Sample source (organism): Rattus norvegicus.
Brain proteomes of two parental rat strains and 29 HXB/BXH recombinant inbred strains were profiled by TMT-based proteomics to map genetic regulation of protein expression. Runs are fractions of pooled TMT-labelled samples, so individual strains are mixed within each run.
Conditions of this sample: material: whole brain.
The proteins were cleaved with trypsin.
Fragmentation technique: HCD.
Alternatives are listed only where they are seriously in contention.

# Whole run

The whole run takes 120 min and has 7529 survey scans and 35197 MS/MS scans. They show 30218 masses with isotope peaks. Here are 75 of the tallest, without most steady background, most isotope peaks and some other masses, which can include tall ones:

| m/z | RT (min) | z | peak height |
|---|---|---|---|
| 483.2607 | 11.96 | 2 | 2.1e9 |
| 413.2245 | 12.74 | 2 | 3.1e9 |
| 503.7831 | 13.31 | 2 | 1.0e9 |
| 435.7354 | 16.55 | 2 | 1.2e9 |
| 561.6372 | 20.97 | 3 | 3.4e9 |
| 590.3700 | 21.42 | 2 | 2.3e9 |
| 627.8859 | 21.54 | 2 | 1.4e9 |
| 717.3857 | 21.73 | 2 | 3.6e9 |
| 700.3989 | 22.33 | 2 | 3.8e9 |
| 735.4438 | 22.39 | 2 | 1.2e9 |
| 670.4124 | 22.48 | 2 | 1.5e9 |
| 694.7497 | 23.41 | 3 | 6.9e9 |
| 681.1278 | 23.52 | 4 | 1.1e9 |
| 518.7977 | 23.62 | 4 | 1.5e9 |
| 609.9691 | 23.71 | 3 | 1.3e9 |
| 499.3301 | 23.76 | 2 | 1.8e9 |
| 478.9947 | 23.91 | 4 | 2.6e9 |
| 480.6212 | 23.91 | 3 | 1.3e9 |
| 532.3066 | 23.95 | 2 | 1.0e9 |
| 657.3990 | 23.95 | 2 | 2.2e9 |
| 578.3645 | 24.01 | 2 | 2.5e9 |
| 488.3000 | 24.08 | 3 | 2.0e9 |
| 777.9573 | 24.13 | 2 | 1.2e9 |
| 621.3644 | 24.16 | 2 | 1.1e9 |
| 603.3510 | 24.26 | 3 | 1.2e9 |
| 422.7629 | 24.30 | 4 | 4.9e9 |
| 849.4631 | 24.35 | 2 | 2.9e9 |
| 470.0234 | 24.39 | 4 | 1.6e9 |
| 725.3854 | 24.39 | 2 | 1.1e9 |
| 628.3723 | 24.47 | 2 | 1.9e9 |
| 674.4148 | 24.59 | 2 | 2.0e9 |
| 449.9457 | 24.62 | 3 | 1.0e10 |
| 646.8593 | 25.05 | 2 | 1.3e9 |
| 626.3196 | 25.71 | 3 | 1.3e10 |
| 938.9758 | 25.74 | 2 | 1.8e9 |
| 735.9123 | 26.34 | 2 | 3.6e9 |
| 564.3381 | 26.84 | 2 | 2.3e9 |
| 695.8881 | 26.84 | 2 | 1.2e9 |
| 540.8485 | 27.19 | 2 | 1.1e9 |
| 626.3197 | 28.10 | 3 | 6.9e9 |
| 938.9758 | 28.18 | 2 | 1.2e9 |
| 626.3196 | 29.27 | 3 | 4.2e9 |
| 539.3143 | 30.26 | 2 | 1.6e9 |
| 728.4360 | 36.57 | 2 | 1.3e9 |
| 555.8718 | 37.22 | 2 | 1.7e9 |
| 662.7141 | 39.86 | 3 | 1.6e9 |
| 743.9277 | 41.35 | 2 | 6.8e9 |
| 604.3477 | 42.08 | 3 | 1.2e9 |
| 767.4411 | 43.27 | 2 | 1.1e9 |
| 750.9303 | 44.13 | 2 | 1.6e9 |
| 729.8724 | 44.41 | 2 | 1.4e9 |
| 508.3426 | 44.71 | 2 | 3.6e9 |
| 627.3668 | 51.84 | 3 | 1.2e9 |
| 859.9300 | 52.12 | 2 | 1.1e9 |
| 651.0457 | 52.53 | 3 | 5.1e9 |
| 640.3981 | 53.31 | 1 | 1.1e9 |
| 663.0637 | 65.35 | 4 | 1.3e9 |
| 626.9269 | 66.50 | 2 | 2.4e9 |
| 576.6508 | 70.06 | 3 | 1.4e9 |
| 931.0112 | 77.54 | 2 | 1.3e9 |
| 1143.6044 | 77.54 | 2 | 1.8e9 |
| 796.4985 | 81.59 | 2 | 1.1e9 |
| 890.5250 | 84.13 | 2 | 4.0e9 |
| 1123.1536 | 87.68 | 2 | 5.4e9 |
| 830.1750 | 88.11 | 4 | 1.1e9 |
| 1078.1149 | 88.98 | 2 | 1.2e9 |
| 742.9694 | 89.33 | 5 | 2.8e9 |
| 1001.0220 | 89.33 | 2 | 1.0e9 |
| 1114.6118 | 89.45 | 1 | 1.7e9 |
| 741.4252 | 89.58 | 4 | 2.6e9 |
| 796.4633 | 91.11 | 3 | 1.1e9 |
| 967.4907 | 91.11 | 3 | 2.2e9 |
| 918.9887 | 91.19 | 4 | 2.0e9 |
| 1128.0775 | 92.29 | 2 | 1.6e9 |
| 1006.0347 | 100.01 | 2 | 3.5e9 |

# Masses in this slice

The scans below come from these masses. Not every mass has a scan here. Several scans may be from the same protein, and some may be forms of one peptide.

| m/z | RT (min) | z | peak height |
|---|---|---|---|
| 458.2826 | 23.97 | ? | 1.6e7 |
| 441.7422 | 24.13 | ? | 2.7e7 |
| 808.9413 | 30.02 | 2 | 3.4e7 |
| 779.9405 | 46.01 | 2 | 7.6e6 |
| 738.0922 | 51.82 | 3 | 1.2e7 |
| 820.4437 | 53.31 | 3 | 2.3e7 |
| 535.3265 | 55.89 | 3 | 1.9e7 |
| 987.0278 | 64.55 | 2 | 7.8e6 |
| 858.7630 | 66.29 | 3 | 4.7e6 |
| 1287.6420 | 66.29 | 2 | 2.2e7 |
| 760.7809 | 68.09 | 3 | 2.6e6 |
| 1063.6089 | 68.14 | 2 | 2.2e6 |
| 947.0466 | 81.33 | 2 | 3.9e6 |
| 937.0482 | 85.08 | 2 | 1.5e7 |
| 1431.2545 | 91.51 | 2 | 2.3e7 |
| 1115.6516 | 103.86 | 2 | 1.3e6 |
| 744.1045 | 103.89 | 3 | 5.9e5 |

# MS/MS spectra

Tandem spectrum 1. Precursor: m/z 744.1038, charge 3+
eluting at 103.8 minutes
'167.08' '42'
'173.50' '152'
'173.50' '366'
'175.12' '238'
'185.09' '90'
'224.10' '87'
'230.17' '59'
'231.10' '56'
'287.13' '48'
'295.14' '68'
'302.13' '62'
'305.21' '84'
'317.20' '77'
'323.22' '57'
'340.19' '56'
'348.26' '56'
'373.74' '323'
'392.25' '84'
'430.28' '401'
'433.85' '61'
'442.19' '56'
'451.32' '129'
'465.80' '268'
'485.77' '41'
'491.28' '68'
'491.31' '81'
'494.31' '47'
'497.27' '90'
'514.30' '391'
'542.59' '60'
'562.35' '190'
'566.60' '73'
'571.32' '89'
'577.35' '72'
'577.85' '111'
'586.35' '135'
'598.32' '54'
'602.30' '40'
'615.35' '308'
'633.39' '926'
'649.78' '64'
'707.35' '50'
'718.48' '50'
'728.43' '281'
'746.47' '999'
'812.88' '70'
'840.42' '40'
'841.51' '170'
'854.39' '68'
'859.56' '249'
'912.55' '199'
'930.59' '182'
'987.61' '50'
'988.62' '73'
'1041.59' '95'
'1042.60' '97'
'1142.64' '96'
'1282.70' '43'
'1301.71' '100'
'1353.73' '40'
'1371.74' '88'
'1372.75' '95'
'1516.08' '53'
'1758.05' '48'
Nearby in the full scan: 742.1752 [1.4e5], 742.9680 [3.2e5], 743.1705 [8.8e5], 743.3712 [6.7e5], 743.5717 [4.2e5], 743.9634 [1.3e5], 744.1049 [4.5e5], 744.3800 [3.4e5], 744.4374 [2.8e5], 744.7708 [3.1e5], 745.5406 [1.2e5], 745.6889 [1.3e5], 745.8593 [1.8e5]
Interpreted peaks: {"y1+": 175.12, "y4+": 514.30, "y5+": 615.35, "y6+": 728.43, "y7+": 841.51, "y8+": 912.55, "y9+": 1041.59, "y10+": 1142.64, "y13+": 1371.74, "b1+": 392.25, "b2+": 491.31, "b3+": 562.35, "b4+": 633.39, "b5+": 746.47, "b6+": 859.56, "b7+": 930.59, "b8+": 987.61, "y2-NH3+": 287.13, "y4-NH3+": 497.27, "y5-NH3+": 598.32, "y12-H2O+": 1282.70, "y13-H2O+": 1353.73, "a5+": 718.48, "internal-TE": 231.10, "internal-TEA": 302.13, "internal-PLE": 340.19, "intact tag": 305.21, "y9+ 13C": 1042.60, "y13+ 13C": 1372.75}
Assignment: [TMTpro]-SVAALLAGTTEAILTPLER [almost certain]

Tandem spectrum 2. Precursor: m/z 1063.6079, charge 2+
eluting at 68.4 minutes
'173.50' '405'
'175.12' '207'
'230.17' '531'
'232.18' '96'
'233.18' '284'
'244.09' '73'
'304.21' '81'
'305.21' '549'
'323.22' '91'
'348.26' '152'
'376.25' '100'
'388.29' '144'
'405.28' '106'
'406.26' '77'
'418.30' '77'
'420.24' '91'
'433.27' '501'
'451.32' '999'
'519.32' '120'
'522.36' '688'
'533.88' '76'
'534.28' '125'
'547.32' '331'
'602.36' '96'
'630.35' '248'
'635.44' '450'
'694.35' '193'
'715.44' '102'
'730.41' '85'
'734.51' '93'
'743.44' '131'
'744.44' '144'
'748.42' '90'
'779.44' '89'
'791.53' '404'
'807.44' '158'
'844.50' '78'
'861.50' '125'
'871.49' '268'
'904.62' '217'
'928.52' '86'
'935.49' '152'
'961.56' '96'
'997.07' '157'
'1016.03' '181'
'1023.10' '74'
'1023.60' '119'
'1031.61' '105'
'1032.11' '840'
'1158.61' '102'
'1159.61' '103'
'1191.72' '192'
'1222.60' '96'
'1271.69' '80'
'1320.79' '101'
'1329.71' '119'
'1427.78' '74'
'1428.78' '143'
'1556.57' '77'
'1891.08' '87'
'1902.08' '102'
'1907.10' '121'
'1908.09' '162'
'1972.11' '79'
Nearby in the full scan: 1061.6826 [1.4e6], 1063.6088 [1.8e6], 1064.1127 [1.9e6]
Interpreted peaks: {"y1+": 451.32, "y2+": 522.36, "y3+": 635.44, "y4+": 734.51, "y5+": 791.53, "y6+": 904.62, "y9+": 1191.72, "b1+": 433.27, "b2+": 547.32, "b3+": 694.35, "b4+": 807.44, "b5+": 935.49, "b8+": 1222.60, "b3-CH4SO+": 630.35, "b4-CH4SO+": 743.44, "b5-CH4SO+": 871.49, "b6-CH4SO+": 928.52, "b8-CH4SO+": 1158.61, "b9-CH4SO+": 1271.69, "b11-CH4SO+": 1427.78, "a1+": 405.28, "a2+": 519.32, "a4+": 779.44, "precursor-CH4SO++": 1031.61, "intact tag": 305.21, "b8-CH4SO+ 13C": 1159.61}
Assignment: [TMTpro]-QNM[Oxidation]LQGTEIGVLAK[TMTpro] [almost certain]

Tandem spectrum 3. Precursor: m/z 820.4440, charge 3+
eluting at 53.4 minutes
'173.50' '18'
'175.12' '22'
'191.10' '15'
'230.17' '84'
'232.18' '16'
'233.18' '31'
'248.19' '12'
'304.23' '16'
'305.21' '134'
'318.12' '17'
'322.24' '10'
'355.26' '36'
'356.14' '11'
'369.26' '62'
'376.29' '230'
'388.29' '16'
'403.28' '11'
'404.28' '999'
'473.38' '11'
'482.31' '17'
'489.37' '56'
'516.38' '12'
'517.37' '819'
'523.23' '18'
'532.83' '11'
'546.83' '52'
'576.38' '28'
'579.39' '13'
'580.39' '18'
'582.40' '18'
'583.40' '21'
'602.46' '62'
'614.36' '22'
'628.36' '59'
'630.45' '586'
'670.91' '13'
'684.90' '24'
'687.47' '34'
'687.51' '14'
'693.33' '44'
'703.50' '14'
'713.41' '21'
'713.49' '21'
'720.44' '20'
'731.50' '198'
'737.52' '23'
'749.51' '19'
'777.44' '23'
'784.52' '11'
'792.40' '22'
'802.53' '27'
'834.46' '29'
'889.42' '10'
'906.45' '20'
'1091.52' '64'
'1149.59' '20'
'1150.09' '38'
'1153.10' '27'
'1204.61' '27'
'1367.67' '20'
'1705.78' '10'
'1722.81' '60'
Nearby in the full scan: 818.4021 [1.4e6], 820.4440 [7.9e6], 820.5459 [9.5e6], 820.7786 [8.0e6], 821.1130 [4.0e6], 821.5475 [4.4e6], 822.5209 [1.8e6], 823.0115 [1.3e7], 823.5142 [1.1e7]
Interpreted peaks: {"y1+": 175.12, "y4+": 523.23, "y6+": 693.33, "y7+": 792.40, "y8+": 906.45, "y10+": 1091.52, "y11+": 1204.61, "y12+": 1367.67, "y15+": 1722.81, "b1+": 737.52, "b1++": 369.26, "b3++": 482.31, "b4++": 546.83, "b5++": 628.36, "b6++": 684.90, "b7++": 713.41, "b8++": 777.44, "b9++": 834.46, "y2-NH3+": 318.12, "y8-NH3+": 889.42, "y15-NH3+": 1705.78, "intact tag": 305.21}
Assignment: [TMTpro]-K[TMTpro]PEEYIGQNVGLSTC[Carbamidomethyl]R [highly likely]

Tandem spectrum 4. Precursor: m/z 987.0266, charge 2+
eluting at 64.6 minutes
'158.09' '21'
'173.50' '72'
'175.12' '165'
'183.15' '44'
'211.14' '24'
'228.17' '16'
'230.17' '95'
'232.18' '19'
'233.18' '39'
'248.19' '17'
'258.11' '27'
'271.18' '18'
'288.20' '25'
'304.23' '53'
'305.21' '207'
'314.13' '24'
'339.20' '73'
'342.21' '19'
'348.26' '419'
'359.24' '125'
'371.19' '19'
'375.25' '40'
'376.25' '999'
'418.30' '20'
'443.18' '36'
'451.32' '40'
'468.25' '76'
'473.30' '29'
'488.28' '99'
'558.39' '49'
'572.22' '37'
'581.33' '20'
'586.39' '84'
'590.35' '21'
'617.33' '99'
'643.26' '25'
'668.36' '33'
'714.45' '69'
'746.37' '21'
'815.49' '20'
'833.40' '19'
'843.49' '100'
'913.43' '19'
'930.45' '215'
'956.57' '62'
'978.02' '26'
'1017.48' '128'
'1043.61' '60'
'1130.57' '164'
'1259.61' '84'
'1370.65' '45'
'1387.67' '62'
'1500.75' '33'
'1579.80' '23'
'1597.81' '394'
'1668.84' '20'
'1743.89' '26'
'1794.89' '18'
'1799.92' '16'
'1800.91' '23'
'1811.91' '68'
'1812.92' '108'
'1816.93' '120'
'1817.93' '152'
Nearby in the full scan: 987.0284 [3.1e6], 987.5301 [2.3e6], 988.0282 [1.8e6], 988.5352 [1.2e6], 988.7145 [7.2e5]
Interpreted peaks: {"y1+": 175.12, "y2+": 288.20, "y3+": 359.24, "y4+": 488.28, "y5+": 617.33, "y6+": 746.37, "y7+": 833.40, "y8+": 930.45, "y9+": 1017.48, "y10+": 1130.57, "y11+": 1259.61, "y12+": 1387.67, "y13+": 1500.75, "y14+": 1597.81, "b1+": 376.25, "b2+": 473.30, "b3+": 586.39, "b4+": 714.45, "b5+": 843.49, "b6+": 956.57, "b7+": 1043.61, "y1-NH3+": 158.09, "y2-NH3+": 271.18, "y3-NH3+": 342.21, "y8-NH3+": 913.43, "y12-NH3+": 1370.65, "y14-H2O+": 1579.80, "a1+": 348.26, "a3+": 558.39, "a5+": 815.49, "precursor-H2O++": 978.02, "internal-PL-CO": 183.15, "internal-PL": 211.14, "internal-QE": 258.11, "internal-PSE": 314.13, "internal-PLQ": 339.20, "internal-LQE": 371.19, "internal-PSEE": 443.18, "internal-PLQE": 468.25, "internal-PSEEE": 572.22, "internal-PLQEL": 581.33, "internal-PSEEEA": 643.26, "internal-PLQELS": 668.36, "intact tag": 305.21}
Assignment: [TMTpro]-APLQELSPSEEEALR [almost certain]

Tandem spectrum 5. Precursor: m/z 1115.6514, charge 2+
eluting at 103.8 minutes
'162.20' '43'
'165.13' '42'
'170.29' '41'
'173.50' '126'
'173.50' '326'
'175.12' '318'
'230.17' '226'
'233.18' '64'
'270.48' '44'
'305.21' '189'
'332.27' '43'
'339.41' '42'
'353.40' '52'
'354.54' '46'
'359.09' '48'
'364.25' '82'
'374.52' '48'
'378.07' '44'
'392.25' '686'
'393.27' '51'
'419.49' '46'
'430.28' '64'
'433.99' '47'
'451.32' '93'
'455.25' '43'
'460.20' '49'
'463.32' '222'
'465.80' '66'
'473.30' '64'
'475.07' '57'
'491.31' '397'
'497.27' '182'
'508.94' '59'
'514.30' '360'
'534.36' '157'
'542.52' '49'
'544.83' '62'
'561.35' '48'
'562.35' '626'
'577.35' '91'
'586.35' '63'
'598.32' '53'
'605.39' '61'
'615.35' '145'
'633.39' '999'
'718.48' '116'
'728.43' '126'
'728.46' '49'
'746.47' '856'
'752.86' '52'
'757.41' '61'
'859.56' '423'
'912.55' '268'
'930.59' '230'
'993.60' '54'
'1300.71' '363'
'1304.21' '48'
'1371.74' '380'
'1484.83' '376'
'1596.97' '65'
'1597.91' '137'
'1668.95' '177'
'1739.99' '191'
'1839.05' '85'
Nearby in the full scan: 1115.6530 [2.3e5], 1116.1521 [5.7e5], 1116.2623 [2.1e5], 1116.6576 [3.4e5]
Same neutral mass as scan 1, in a different charge state and at about the same time. Shared peaks include scan 1's b6+, b7+, y1+, y4+, y5+, y6+, y8+ and y13+.
Interpreted peaks: {"y1+": 175.12, "y4+": 514.30, "y5+": 615.35, "y6+": 728.43, "y8+": 912.55, "y12+": 1300.71, "y13+": 1371.74, "y14+": 1484.83, "y15+": 1597.91, "y16+": 1668.95, "y17+": 1739.99, "y18+": 1839.05, "b1+": 392.25, "b2+": 491.31, "b3+": 562.35, "b4+": 633.39, "b5+": 746.47, "b6+": 859.56, "b7+": 930.59, "y4-NH3+": 497.27, "y5-NH3+": 598.32, "b2-H2O+": 473.30, "b5-H2O+": 728.46, "a1+": 364.25, "a2+": 463.32, "a3+": 534.36, "a4+": 605.39, "a5+": 718.48, "intact tag": 305.21}
Assignment: [TMTpro]-SVAALLAGTTEAILTPLER [almost certain]

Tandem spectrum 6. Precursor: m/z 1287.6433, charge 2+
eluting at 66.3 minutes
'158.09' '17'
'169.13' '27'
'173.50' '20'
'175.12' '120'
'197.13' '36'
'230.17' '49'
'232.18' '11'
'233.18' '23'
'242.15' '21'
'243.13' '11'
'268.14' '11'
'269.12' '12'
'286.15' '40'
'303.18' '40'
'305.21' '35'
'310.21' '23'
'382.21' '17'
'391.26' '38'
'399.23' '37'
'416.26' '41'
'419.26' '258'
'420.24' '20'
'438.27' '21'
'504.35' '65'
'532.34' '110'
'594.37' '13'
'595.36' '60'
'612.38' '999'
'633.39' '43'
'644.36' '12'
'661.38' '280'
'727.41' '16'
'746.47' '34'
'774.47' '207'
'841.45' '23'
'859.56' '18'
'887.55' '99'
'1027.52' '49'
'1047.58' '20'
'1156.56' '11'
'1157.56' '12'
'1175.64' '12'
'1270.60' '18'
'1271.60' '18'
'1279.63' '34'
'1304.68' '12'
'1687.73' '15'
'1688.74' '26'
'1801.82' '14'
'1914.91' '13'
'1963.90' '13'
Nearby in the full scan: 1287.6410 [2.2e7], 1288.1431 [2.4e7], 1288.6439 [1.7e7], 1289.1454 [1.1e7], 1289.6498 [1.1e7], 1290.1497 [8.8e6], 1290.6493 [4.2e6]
Interpreted peaks: {"y1+": 175.12, "y2+": 303.18, "y3+": 416.26, "y5+": 612.38, "y6+": 727.41, "y7+": 841.45, "y9+": 1027.52, "y10+": 1156.56, "y11+": 1270.60, "y14+": 1687.73, "b1+": 419.26, "b2+": 532.34, "b3+": 661.38, "b4+": 774.47, "b5+": 887.55, "b6+": 1047.58, "b7+": 1175.64, "b8+": 1304.68, "y1-NH3+": 158.09, "y2-NH3+": 286.15, "y3-NH3+": 399.23, "y5-NH3+": 595.36, "b3-NH3+": 644.36, "a1+": 391.26, "a2+": 504.35, "a3+": 633.39, "a4+": 746.47, "a5+": 859.56, "internal-PV-CO": 169.13, "internal-PV": 197.13, "internal-LQ": 242.15, "internal-IE": 243.13, "internal-PVL": 310.21, "internal-PVLQ": 438.27, "intact tag": 305.21, "y10+ 13C": 1157.56, "y11+ 13C": 1271.60, "y14+ 13C": 1688.74}
Assignment: [TMTpro]-NIELIC[Carbamidomethyl]QENEGENDPVLQR [almost certain]

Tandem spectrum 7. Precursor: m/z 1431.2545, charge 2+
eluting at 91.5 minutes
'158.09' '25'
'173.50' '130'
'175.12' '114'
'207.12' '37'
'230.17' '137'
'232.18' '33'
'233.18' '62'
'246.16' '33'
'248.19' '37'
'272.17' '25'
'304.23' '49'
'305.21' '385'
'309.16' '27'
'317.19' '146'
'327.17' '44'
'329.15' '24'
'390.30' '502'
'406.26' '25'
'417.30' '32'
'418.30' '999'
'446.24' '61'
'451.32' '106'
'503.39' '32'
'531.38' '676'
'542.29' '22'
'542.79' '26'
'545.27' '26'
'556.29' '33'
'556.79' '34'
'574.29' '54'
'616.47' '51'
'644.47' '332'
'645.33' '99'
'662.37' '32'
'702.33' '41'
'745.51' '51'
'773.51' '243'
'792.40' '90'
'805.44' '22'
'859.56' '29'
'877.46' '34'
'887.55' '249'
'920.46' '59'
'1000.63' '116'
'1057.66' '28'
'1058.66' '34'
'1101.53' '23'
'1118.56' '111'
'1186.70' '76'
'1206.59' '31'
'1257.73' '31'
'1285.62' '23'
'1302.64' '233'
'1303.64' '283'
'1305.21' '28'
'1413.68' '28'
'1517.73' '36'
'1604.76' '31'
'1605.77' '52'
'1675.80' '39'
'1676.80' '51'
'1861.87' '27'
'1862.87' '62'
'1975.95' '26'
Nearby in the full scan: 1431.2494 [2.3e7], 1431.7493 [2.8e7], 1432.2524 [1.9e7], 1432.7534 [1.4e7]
Interpreted peaks: {"y1+": 175.12, "y2+": 246.16, "y3+": 317.19, "y4+": 446.24, "y5+": 574.29, "y6+": 645.33, "y7+": 792.40, "y8+": 920.46, "y10+": 1118.56, "y12+": 1302.64, "y14+": 1517.73, "y15+": 1604.76, "y16+": 1675.80, "y18+": 1861.87, "b1+": 418.30, "b2+": 531.38, "b3+": 644.47, "b4+": 773.51, "b5+": 887.55, "b6+": 1000.63, "b7+": 1057.66, "b8+": 1186.70, "b9+": 1257.73, "y1-NH3+": 158.09, "y5-H2O+": 556.29, "y10-NH3+": 1101.53, "y12-NH3+": 1285.62, "y13-NH3+": 1413.68, "a1+": 390.30, "a2+": 503.39, "a3+": 616.47, "a4+": 745.51, "a5+": 859.56, "internal-PTQ-H2O": 309.16, "internal-PTQ": 327.17, "internal-AQE": 329.15, "internal-PTQFA": 545.27, "intact tag": 305.21, "b7+ 13C": 1058.66, "y12+ 13C": 1303.64, "y15+ 13C": 1605.77, "y16+ 13C": 1676.80}
Assignment: [TMTpro]-ILLENLGEASSQPSPTQFAQEAAR [almost certain]

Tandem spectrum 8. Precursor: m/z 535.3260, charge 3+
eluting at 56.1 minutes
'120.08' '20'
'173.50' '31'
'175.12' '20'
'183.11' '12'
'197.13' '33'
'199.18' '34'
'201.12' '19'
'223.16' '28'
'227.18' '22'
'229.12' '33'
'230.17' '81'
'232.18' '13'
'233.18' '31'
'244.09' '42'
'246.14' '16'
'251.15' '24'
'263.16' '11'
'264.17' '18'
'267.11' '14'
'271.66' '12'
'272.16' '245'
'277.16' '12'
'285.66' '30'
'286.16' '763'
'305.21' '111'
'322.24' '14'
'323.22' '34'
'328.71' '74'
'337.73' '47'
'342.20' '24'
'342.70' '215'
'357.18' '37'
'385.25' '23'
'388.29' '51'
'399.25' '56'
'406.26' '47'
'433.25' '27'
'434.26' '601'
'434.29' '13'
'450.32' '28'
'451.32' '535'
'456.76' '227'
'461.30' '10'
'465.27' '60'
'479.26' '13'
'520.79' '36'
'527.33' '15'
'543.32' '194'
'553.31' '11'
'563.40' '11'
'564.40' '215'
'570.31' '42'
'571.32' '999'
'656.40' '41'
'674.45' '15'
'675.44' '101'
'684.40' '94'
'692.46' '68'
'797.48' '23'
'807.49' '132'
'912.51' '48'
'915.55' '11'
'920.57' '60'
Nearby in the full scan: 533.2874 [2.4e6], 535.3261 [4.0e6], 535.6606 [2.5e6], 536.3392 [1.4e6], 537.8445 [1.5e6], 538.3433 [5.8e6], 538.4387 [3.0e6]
Interpreted peaks: {"y1+": 451.32, "y2+": 564.40, "y3+": 692.46, "y4+": 807.49, "y5+": 920.57, "b1+": 434.26, "b2+": 571.32, "b2++": 286.16, "b3+": 684.40, "b3++": 342.70, "b4+": 797.48, "b4++": 399.25, "b5+": 912.51, "b5++": 456.76, "b6++": 520.79, "y1-NH3+": 434.29, "y3-H2O+": 674.45, "y3-NH3+": 675.44, "b2-H2O+": 553.31, "b2-H2O++": 277.16, "a1+": 406.26, "a2+": 543.32, "a3+": 656.40, "internal-IL-CO": 199.18, "internal-LD-CO": 201.12, "internal-HI-CO": 223.16, "internal-IL": 227.18, "internal-LD": 229.12, "internal-DQ": 244.09, "internal-HI": 251.15, "internal-ILD": 342.20, "internal-LDQ": 357.18, "internal-HILD": 479.26, "intact tag": 305.21}
Assignment: [TMTpro]-EHILDQLK[TMTpro] [almost certain]

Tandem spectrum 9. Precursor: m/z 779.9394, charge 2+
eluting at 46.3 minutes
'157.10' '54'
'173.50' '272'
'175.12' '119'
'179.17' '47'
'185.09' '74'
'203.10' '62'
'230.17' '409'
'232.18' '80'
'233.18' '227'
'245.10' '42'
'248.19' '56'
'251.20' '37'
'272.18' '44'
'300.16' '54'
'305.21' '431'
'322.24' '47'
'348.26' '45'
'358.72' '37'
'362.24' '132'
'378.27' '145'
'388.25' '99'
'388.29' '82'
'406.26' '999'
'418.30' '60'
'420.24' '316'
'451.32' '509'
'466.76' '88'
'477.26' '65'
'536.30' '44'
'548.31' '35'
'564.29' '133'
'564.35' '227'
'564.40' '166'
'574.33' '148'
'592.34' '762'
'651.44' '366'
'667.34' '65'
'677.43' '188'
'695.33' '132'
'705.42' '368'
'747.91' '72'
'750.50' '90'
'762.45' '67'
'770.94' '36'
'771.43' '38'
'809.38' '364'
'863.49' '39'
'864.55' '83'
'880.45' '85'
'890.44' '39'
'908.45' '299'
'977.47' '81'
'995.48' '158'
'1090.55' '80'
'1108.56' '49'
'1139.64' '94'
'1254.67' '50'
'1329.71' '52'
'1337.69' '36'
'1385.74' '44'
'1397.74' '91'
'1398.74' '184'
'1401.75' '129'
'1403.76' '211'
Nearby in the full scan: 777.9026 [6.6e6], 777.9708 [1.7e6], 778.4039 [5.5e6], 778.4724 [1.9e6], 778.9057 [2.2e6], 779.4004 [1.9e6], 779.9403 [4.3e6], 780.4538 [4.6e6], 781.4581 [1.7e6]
Interpreted peaks: {"y1+": 451.32, "y2+": 564.40, "y3+": 651.44, "y4+": 750.50, "y5+": 864.55, "y8+": 1139.64, "b1+": 420.24, "b2+": 477.26, "b3+": 564.29, "b4+": 695.33, "b5+": 809.38, "b6+": 908.45, "b7+": 995.48, "b8+": 1108.56, "b6-H2O+": 890.44, "b7-H2O+": 977.47, "b8-H2O+": 1090.55, "a3+": 536.30, "a4+": 667.34, "a6+": 880.45, "precursor-H2O++": 770.94, "precursor-NH3++": 771.43, "intact tag": 305.21}
Assignment: [TMTpro]-DGSMNVSLK[TMTpro] [almost certain]

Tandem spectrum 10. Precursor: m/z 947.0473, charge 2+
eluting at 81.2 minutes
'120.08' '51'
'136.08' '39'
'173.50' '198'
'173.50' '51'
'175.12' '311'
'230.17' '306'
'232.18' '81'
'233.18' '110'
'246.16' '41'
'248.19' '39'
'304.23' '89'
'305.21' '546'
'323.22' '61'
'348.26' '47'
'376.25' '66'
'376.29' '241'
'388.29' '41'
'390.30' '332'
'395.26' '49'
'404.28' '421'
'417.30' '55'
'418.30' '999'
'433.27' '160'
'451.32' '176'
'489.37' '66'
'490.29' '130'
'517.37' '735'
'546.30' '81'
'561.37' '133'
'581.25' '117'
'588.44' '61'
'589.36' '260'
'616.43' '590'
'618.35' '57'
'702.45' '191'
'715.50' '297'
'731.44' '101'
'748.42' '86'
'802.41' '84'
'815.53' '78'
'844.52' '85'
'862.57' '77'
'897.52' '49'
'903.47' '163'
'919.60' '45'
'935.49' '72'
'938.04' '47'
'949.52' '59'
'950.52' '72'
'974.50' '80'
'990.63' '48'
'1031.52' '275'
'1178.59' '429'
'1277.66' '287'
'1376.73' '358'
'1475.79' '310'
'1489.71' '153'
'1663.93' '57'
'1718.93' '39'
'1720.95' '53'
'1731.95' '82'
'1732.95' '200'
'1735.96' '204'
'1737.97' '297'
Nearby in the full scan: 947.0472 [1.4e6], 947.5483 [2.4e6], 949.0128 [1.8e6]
Interpreted peaks: {"y1+": 175.12, "y2+": 246.16, "y6+": 546.30, "y9+": 802.41, "y10+": 903.47, "y11+": 974.50, "y12+": 1031.52, "y13+": 1178.59, "y14+": 1277.66, "y15+": 1376.73, "y16+": 1475.79, "b1+": 418.30, "b2+": 517.37, "b3+": 616.43, "b4+": 715.50, "b5+": 862.57, "b6+": 919.60, "b7+": 990.63, "a1+": 390.30, "a2+": 489.37, "a3+": 588.44, "precursor-H2O++": 938.04, "immonium F": 120.08, "intact tag": 305.21}
Assignment: [TMTpro]-LVVVFGATGAQGGSVAR [almost certain]

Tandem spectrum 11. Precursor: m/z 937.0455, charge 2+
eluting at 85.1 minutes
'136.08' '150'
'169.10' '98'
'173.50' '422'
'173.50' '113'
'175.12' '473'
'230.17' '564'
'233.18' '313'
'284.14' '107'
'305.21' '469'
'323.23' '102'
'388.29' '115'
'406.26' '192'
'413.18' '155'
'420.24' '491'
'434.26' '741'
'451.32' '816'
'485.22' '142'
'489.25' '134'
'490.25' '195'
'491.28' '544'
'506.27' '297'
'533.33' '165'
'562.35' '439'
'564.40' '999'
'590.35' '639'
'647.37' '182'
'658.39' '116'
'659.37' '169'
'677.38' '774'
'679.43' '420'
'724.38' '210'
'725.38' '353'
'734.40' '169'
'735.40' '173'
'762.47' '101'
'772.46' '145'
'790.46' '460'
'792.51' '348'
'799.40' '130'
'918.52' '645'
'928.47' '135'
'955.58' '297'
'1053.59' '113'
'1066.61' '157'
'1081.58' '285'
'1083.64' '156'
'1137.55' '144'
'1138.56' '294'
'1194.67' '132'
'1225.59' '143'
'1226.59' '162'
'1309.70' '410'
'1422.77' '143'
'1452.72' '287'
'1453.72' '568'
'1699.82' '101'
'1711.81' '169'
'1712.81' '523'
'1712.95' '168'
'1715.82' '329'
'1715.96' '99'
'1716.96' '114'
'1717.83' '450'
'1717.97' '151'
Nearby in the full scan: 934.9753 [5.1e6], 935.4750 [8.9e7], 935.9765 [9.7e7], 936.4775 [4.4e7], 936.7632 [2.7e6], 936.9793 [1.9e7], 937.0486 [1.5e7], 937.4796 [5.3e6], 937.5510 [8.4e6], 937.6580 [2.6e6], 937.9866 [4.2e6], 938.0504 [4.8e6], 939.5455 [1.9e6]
Interpreted peaks: {"y1+": 451.32, "y2+": 564.40, "y3+": 679.43, "y4+": 792.51, "y5+": 955.58, "y6+": 1083.64, "b1+": 434.26, "b2+": 491.28, "b3+": 590.35, "b4+": 677.38, "b5+": 790.46, "b6+": 918.52, "b7+": 1081.58, "b8+": 1194.67, "b9+": 1309.70, "b10+": 1422.77, "y6-NH3+": 1066.61, "b4-H2O+": 659.37, "b5-H2O+": 772.46, "a1+": 406.26, "a3+": 562.35, "a5+": 762.47, "a7+": 1053.59, "immonium Y": 136.08, "intact tag": 305.21}
Assignment: [TMTpro]-EGVSIQYLDLK[TMTpro] [almost certain]

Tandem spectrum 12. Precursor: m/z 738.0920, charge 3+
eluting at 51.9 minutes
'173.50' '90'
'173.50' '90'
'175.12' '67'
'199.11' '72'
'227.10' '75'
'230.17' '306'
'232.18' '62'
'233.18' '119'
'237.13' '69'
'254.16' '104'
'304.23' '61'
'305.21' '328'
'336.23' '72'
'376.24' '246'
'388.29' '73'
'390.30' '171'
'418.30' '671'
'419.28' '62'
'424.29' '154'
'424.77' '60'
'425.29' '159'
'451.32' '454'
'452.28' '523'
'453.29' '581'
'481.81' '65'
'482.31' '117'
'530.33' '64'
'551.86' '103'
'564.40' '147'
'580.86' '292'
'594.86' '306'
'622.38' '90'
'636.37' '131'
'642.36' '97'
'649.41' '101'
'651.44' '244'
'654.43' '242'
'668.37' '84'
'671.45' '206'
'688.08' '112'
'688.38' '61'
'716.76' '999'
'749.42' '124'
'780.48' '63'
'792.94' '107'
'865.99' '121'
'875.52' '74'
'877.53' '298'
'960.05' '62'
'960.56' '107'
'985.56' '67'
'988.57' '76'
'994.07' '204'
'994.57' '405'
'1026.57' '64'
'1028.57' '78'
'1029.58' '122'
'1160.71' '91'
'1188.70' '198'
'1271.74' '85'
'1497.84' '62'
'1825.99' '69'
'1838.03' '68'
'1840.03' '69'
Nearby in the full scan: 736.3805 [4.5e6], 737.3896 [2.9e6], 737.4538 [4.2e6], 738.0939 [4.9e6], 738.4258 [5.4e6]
Interpreted peaks: {"y1+": 451.32, "y2+": 564.40, "y3+": 651.44, "y4+": 780.48, "y5+": 877.53, "b1+": 418.30, "b3+": 671.45, "b3++": 336.23, "b6++": 481.81, "b7++": 530.33, "b8+": 1188.70, "b8++": 594.86, "b9++": 668.37, "y6-CH4SO+": 960.56, "b3-NH3+": 654.43, "b4-NH3++": 376.24, "b5-NH3++": 424.77, "b9-CH4SO+": 1271.74, "b11-CH4SO+": 1497.84, "a1+": 390.30, "a8+": 1160.71, "precursor-CH4SO+++": 716.76, "intact tag": 305.21}
Assignment: [TMTpro]-LPRPPPPEM[Oxidation]PESLK[TMTpro] [almost certain]

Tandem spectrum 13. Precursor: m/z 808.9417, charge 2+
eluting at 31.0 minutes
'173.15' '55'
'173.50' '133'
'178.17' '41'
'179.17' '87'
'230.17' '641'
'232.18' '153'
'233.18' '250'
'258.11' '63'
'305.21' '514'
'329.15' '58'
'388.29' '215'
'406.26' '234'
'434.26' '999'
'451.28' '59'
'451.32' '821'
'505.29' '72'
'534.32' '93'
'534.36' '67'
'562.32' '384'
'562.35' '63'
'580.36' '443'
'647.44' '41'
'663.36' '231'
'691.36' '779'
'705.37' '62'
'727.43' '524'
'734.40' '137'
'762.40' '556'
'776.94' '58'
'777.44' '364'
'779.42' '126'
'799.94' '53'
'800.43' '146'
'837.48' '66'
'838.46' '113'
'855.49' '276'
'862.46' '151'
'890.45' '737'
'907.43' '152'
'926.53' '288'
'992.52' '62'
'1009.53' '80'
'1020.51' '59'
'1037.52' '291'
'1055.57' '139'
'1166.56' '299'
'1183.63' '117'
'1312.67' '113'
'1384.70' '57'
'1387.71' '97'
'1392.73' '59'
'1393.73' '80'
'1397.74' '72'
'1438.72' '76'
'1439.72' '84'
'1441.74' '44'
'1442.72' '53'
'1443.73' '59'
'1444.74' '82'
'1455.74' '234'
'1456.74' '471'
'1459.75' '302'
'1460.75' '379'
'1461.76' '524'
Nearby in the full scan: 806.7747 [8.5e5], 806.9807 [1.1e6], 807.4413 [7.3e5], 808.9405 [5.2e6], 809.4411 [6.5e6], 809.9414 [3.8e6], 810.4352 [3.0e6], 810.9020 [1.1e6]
Interpreted peaks: {"y1+": 451.32, "y2+": 580.36, "y3+": 727.43, "y4+": 855.49, "y5+": 926.53, "y6+": 1055.57, "y7+": 1183.63, "b1+": 434.26, "b2+": 562.32, "b3+": 691.36, "b4+": 762.40, "b5+": 890.45, "b6+": 1037.52, "b7+": 1166.56, "y2-H2O+": 562.35, "y4-H2O+": 837.48, "y4-NH3+": 838.46, "a1+": 406.26, "a2+": 534.32, "a3+": 663.36, "a4+": 734.40, "a5+": 862.46, "a6+": 1009.53, "precursor-H2O++": 799.94, "precursor-NH3++": 800.43, "internal-QE": 258.11, "internal-QEA": 329.15, "intact tag": 305.21}
Assignment: [TMTpro]-EQEAQFEK[TMTpro] [almost certain]

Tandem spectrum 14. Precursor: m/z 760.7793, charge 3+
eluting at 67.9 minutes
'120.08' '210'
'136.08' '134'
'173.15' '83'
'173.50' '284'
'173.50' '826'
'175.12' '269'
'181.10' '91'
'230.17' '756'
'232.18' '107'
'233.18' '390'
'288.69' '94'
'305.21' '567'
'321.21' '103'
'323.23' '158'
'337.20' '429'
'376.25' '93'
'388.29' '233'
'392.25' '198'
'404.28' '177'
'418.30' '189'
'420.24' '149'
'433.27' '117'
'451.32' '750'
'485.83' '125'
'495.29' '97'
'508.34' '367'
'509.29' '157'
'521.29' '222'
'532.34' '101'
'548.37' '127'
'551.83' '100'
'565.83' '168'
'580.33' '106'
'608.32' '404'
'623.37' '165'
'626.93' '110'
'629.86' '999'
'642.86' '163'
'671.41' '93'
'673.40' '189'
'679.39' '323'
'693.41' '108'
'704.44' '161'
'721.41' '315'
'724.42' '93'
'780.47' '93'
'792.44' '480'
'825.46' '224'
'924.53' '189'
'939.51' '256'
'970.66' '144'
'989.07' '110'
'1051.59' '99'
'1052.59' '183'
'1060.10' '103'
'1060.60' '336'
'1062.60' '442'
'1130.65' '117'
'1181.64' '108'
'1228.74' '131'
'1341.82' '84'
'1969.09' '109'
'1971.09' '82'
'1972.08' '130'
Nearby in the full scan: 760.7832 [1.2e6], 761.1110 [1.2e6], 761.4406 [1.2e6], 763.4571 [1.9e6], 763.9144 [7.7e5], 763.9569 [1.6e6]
Interpreted peaks: {"y1+": 451.32, "y3+": 970.66, "y3++": 485.83, "y5+": 1228.74, "y6+": 1341.82, "y6++": 671.41, "y8++": 780.47, "b1+": 392.25, "b2+": 521.29, "b3+": 608.32, "b4+": 721.41, "b5+": 792.44, "b6+": 939.51, "b7+": 1052.59, "b8+": 1181.64, "a3+": 580.33, "a4+": 693.41, "immonium F": 120.08, "intact tag": 305.21}
Assignment: [TMTpro]-SESIAFIEESK[TMTpro]K[TMTpro] [almost certain]

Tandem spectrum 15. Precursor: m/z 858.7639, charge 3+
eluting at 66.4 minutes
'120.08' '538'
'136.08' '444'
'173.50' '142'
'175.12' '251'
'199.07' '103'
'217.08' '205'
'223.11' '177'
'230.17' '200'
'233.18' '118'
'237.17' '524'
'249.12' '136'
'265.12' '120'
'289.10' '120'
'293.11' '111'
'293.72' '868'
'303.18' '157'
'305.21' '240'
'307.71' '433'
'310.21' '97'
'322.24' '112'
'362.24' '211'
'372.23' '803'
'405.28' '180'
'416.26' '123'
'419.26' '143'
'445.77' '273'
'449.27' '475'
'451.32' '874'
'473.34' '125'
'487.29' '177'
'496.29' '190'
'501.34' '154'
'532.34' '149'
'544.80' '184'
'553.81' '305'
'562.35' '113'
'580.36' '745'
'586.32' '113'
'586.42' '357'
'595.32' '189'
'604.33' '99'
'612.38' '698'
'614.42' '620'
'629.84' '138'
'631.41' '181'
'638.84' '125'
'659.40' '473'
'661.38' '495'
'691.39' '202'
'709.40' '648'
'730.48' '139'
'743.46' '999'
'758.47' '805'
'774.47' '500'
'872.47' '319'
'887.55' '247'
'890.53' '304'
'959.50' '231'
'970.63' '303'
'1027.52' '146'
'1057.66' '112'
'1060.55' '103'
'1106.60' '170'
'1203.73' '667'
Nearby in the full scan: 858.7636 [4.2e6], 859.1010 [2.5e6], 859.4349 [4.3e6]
The same neutral mass as scan 6, in a different charge state and at about the same time. Shared peaks include that scan's b3+, b4+, b5+, y1+, y2+, y3+, y5+ and y9+.
Interpreted peaks: {"y1+": 175.12, "y2+": 303.18, "y3+": 416.26, "y5+": 612.38, "y9+": 1027.52, "b1+": 419.26, "b2+": 532.34, "b3+": 661.38, "b4+": 774.47, "b5+": 887.55, "y6-H2O+": 709.40, "intact tag": 305.21}
Assignment: [TMTpro]-NIELIC[Carbamidomethyl]QENEGENDPVLQR [almost certain]

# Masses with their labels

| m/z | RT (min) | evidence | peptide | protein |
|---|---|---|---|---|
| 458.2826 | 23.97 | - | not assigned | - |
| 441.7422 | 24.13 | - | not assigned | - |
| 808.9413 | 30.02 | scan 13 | [TMTpro]-EQEAQFEK[TMTpro] | Ctnnd1 |
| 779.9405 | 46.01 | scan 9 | [TMTpro]-DGSMNVSLK[TMTpro] | Vps13c |
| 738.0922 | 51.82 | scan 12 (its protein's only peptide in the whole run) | [TMTpro]-LPRPPPPEM[Oxidation]PESLK[TMTpro] | Slc25a3 (rests on one peptide) |
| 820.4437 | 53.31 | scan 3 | [TMTpro]-K[TMTpro]PEEYIGQNVGLSTC[Carbamidomethyl]R | NmrA-like family domain-containing protein 1 (A6K4R6) |
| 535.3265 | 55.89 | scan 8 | [TMTpro]-EHILDQLK[TMTpro] | Vps13c |
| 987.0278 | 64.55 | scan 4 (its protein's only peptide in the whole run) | [TMTpro]-APLQELSPSEEEALR | Hoga1 (rests on one peptide) |
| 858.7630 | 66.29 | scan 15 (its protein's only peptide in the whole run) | [TMTpro]-NIELIC[Carbamidomethyl]QENEGENDPVLQR | Mapre1 (rests on one peptide) |
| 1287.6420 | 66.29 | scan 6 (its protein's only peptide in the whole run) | [TMTpro]-NIELIC[Carbamidomethyl]QENEGENDPVLQR | Mapre1 (rests on one peptide) |
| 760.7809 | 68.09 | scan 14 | [TMTpro]-SESIAFIEESK[TMTpro]K[TMTpro] | Nos1 |
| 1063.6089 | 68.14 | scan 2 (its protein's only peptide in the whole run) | [TMTpro]-QNM[Oxidation]LQGTEIGVLAK[TMTpro] | Ak3 (rests on one peptide) |
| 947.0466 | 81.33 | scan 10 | [TMTpro]-LVVVFGATGAQGGSVAR | NmrA-like family domain-containing protein 1 (A6K4R6) |
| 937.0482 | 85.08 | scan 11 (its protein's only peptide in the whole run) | [TMTpro]-EGVSIQYLDLK[TMTpro] | Nup133 (rests on one peptide) |
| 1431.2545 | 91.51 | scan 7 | [TMTpro]-ILLENLGEASSQPSPTQFAQEAAR | Vps13c |
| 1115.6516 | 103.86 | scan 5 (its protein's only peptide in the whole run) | [TMTpro]-SVAALLAGTTEAILTPLER | Slc25a51 (rests on one peptide) |
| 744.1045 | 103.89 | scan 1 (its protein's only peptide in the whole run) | [TMTpro]-SVAALLAGTTEAILTPLER | Slc25a51 (rests on one peptide) |

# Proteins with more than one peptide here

- Scans 3 and 10: 2 peptides of NmrA-like family domain-containing protein 1 (RGD1311451_predicted, A6K4R6). These scans cover residues 6-22 and 203-218 of its 288 residues.
- Scans 7, 8 and 9: 3 peptides of Vacuolar protein sorting 13 homolog C (Vps13c, A0A8I5ZMR7). These scans cover residues 249-256, 1855-1878 and 1958-1966 of its 3718 residues.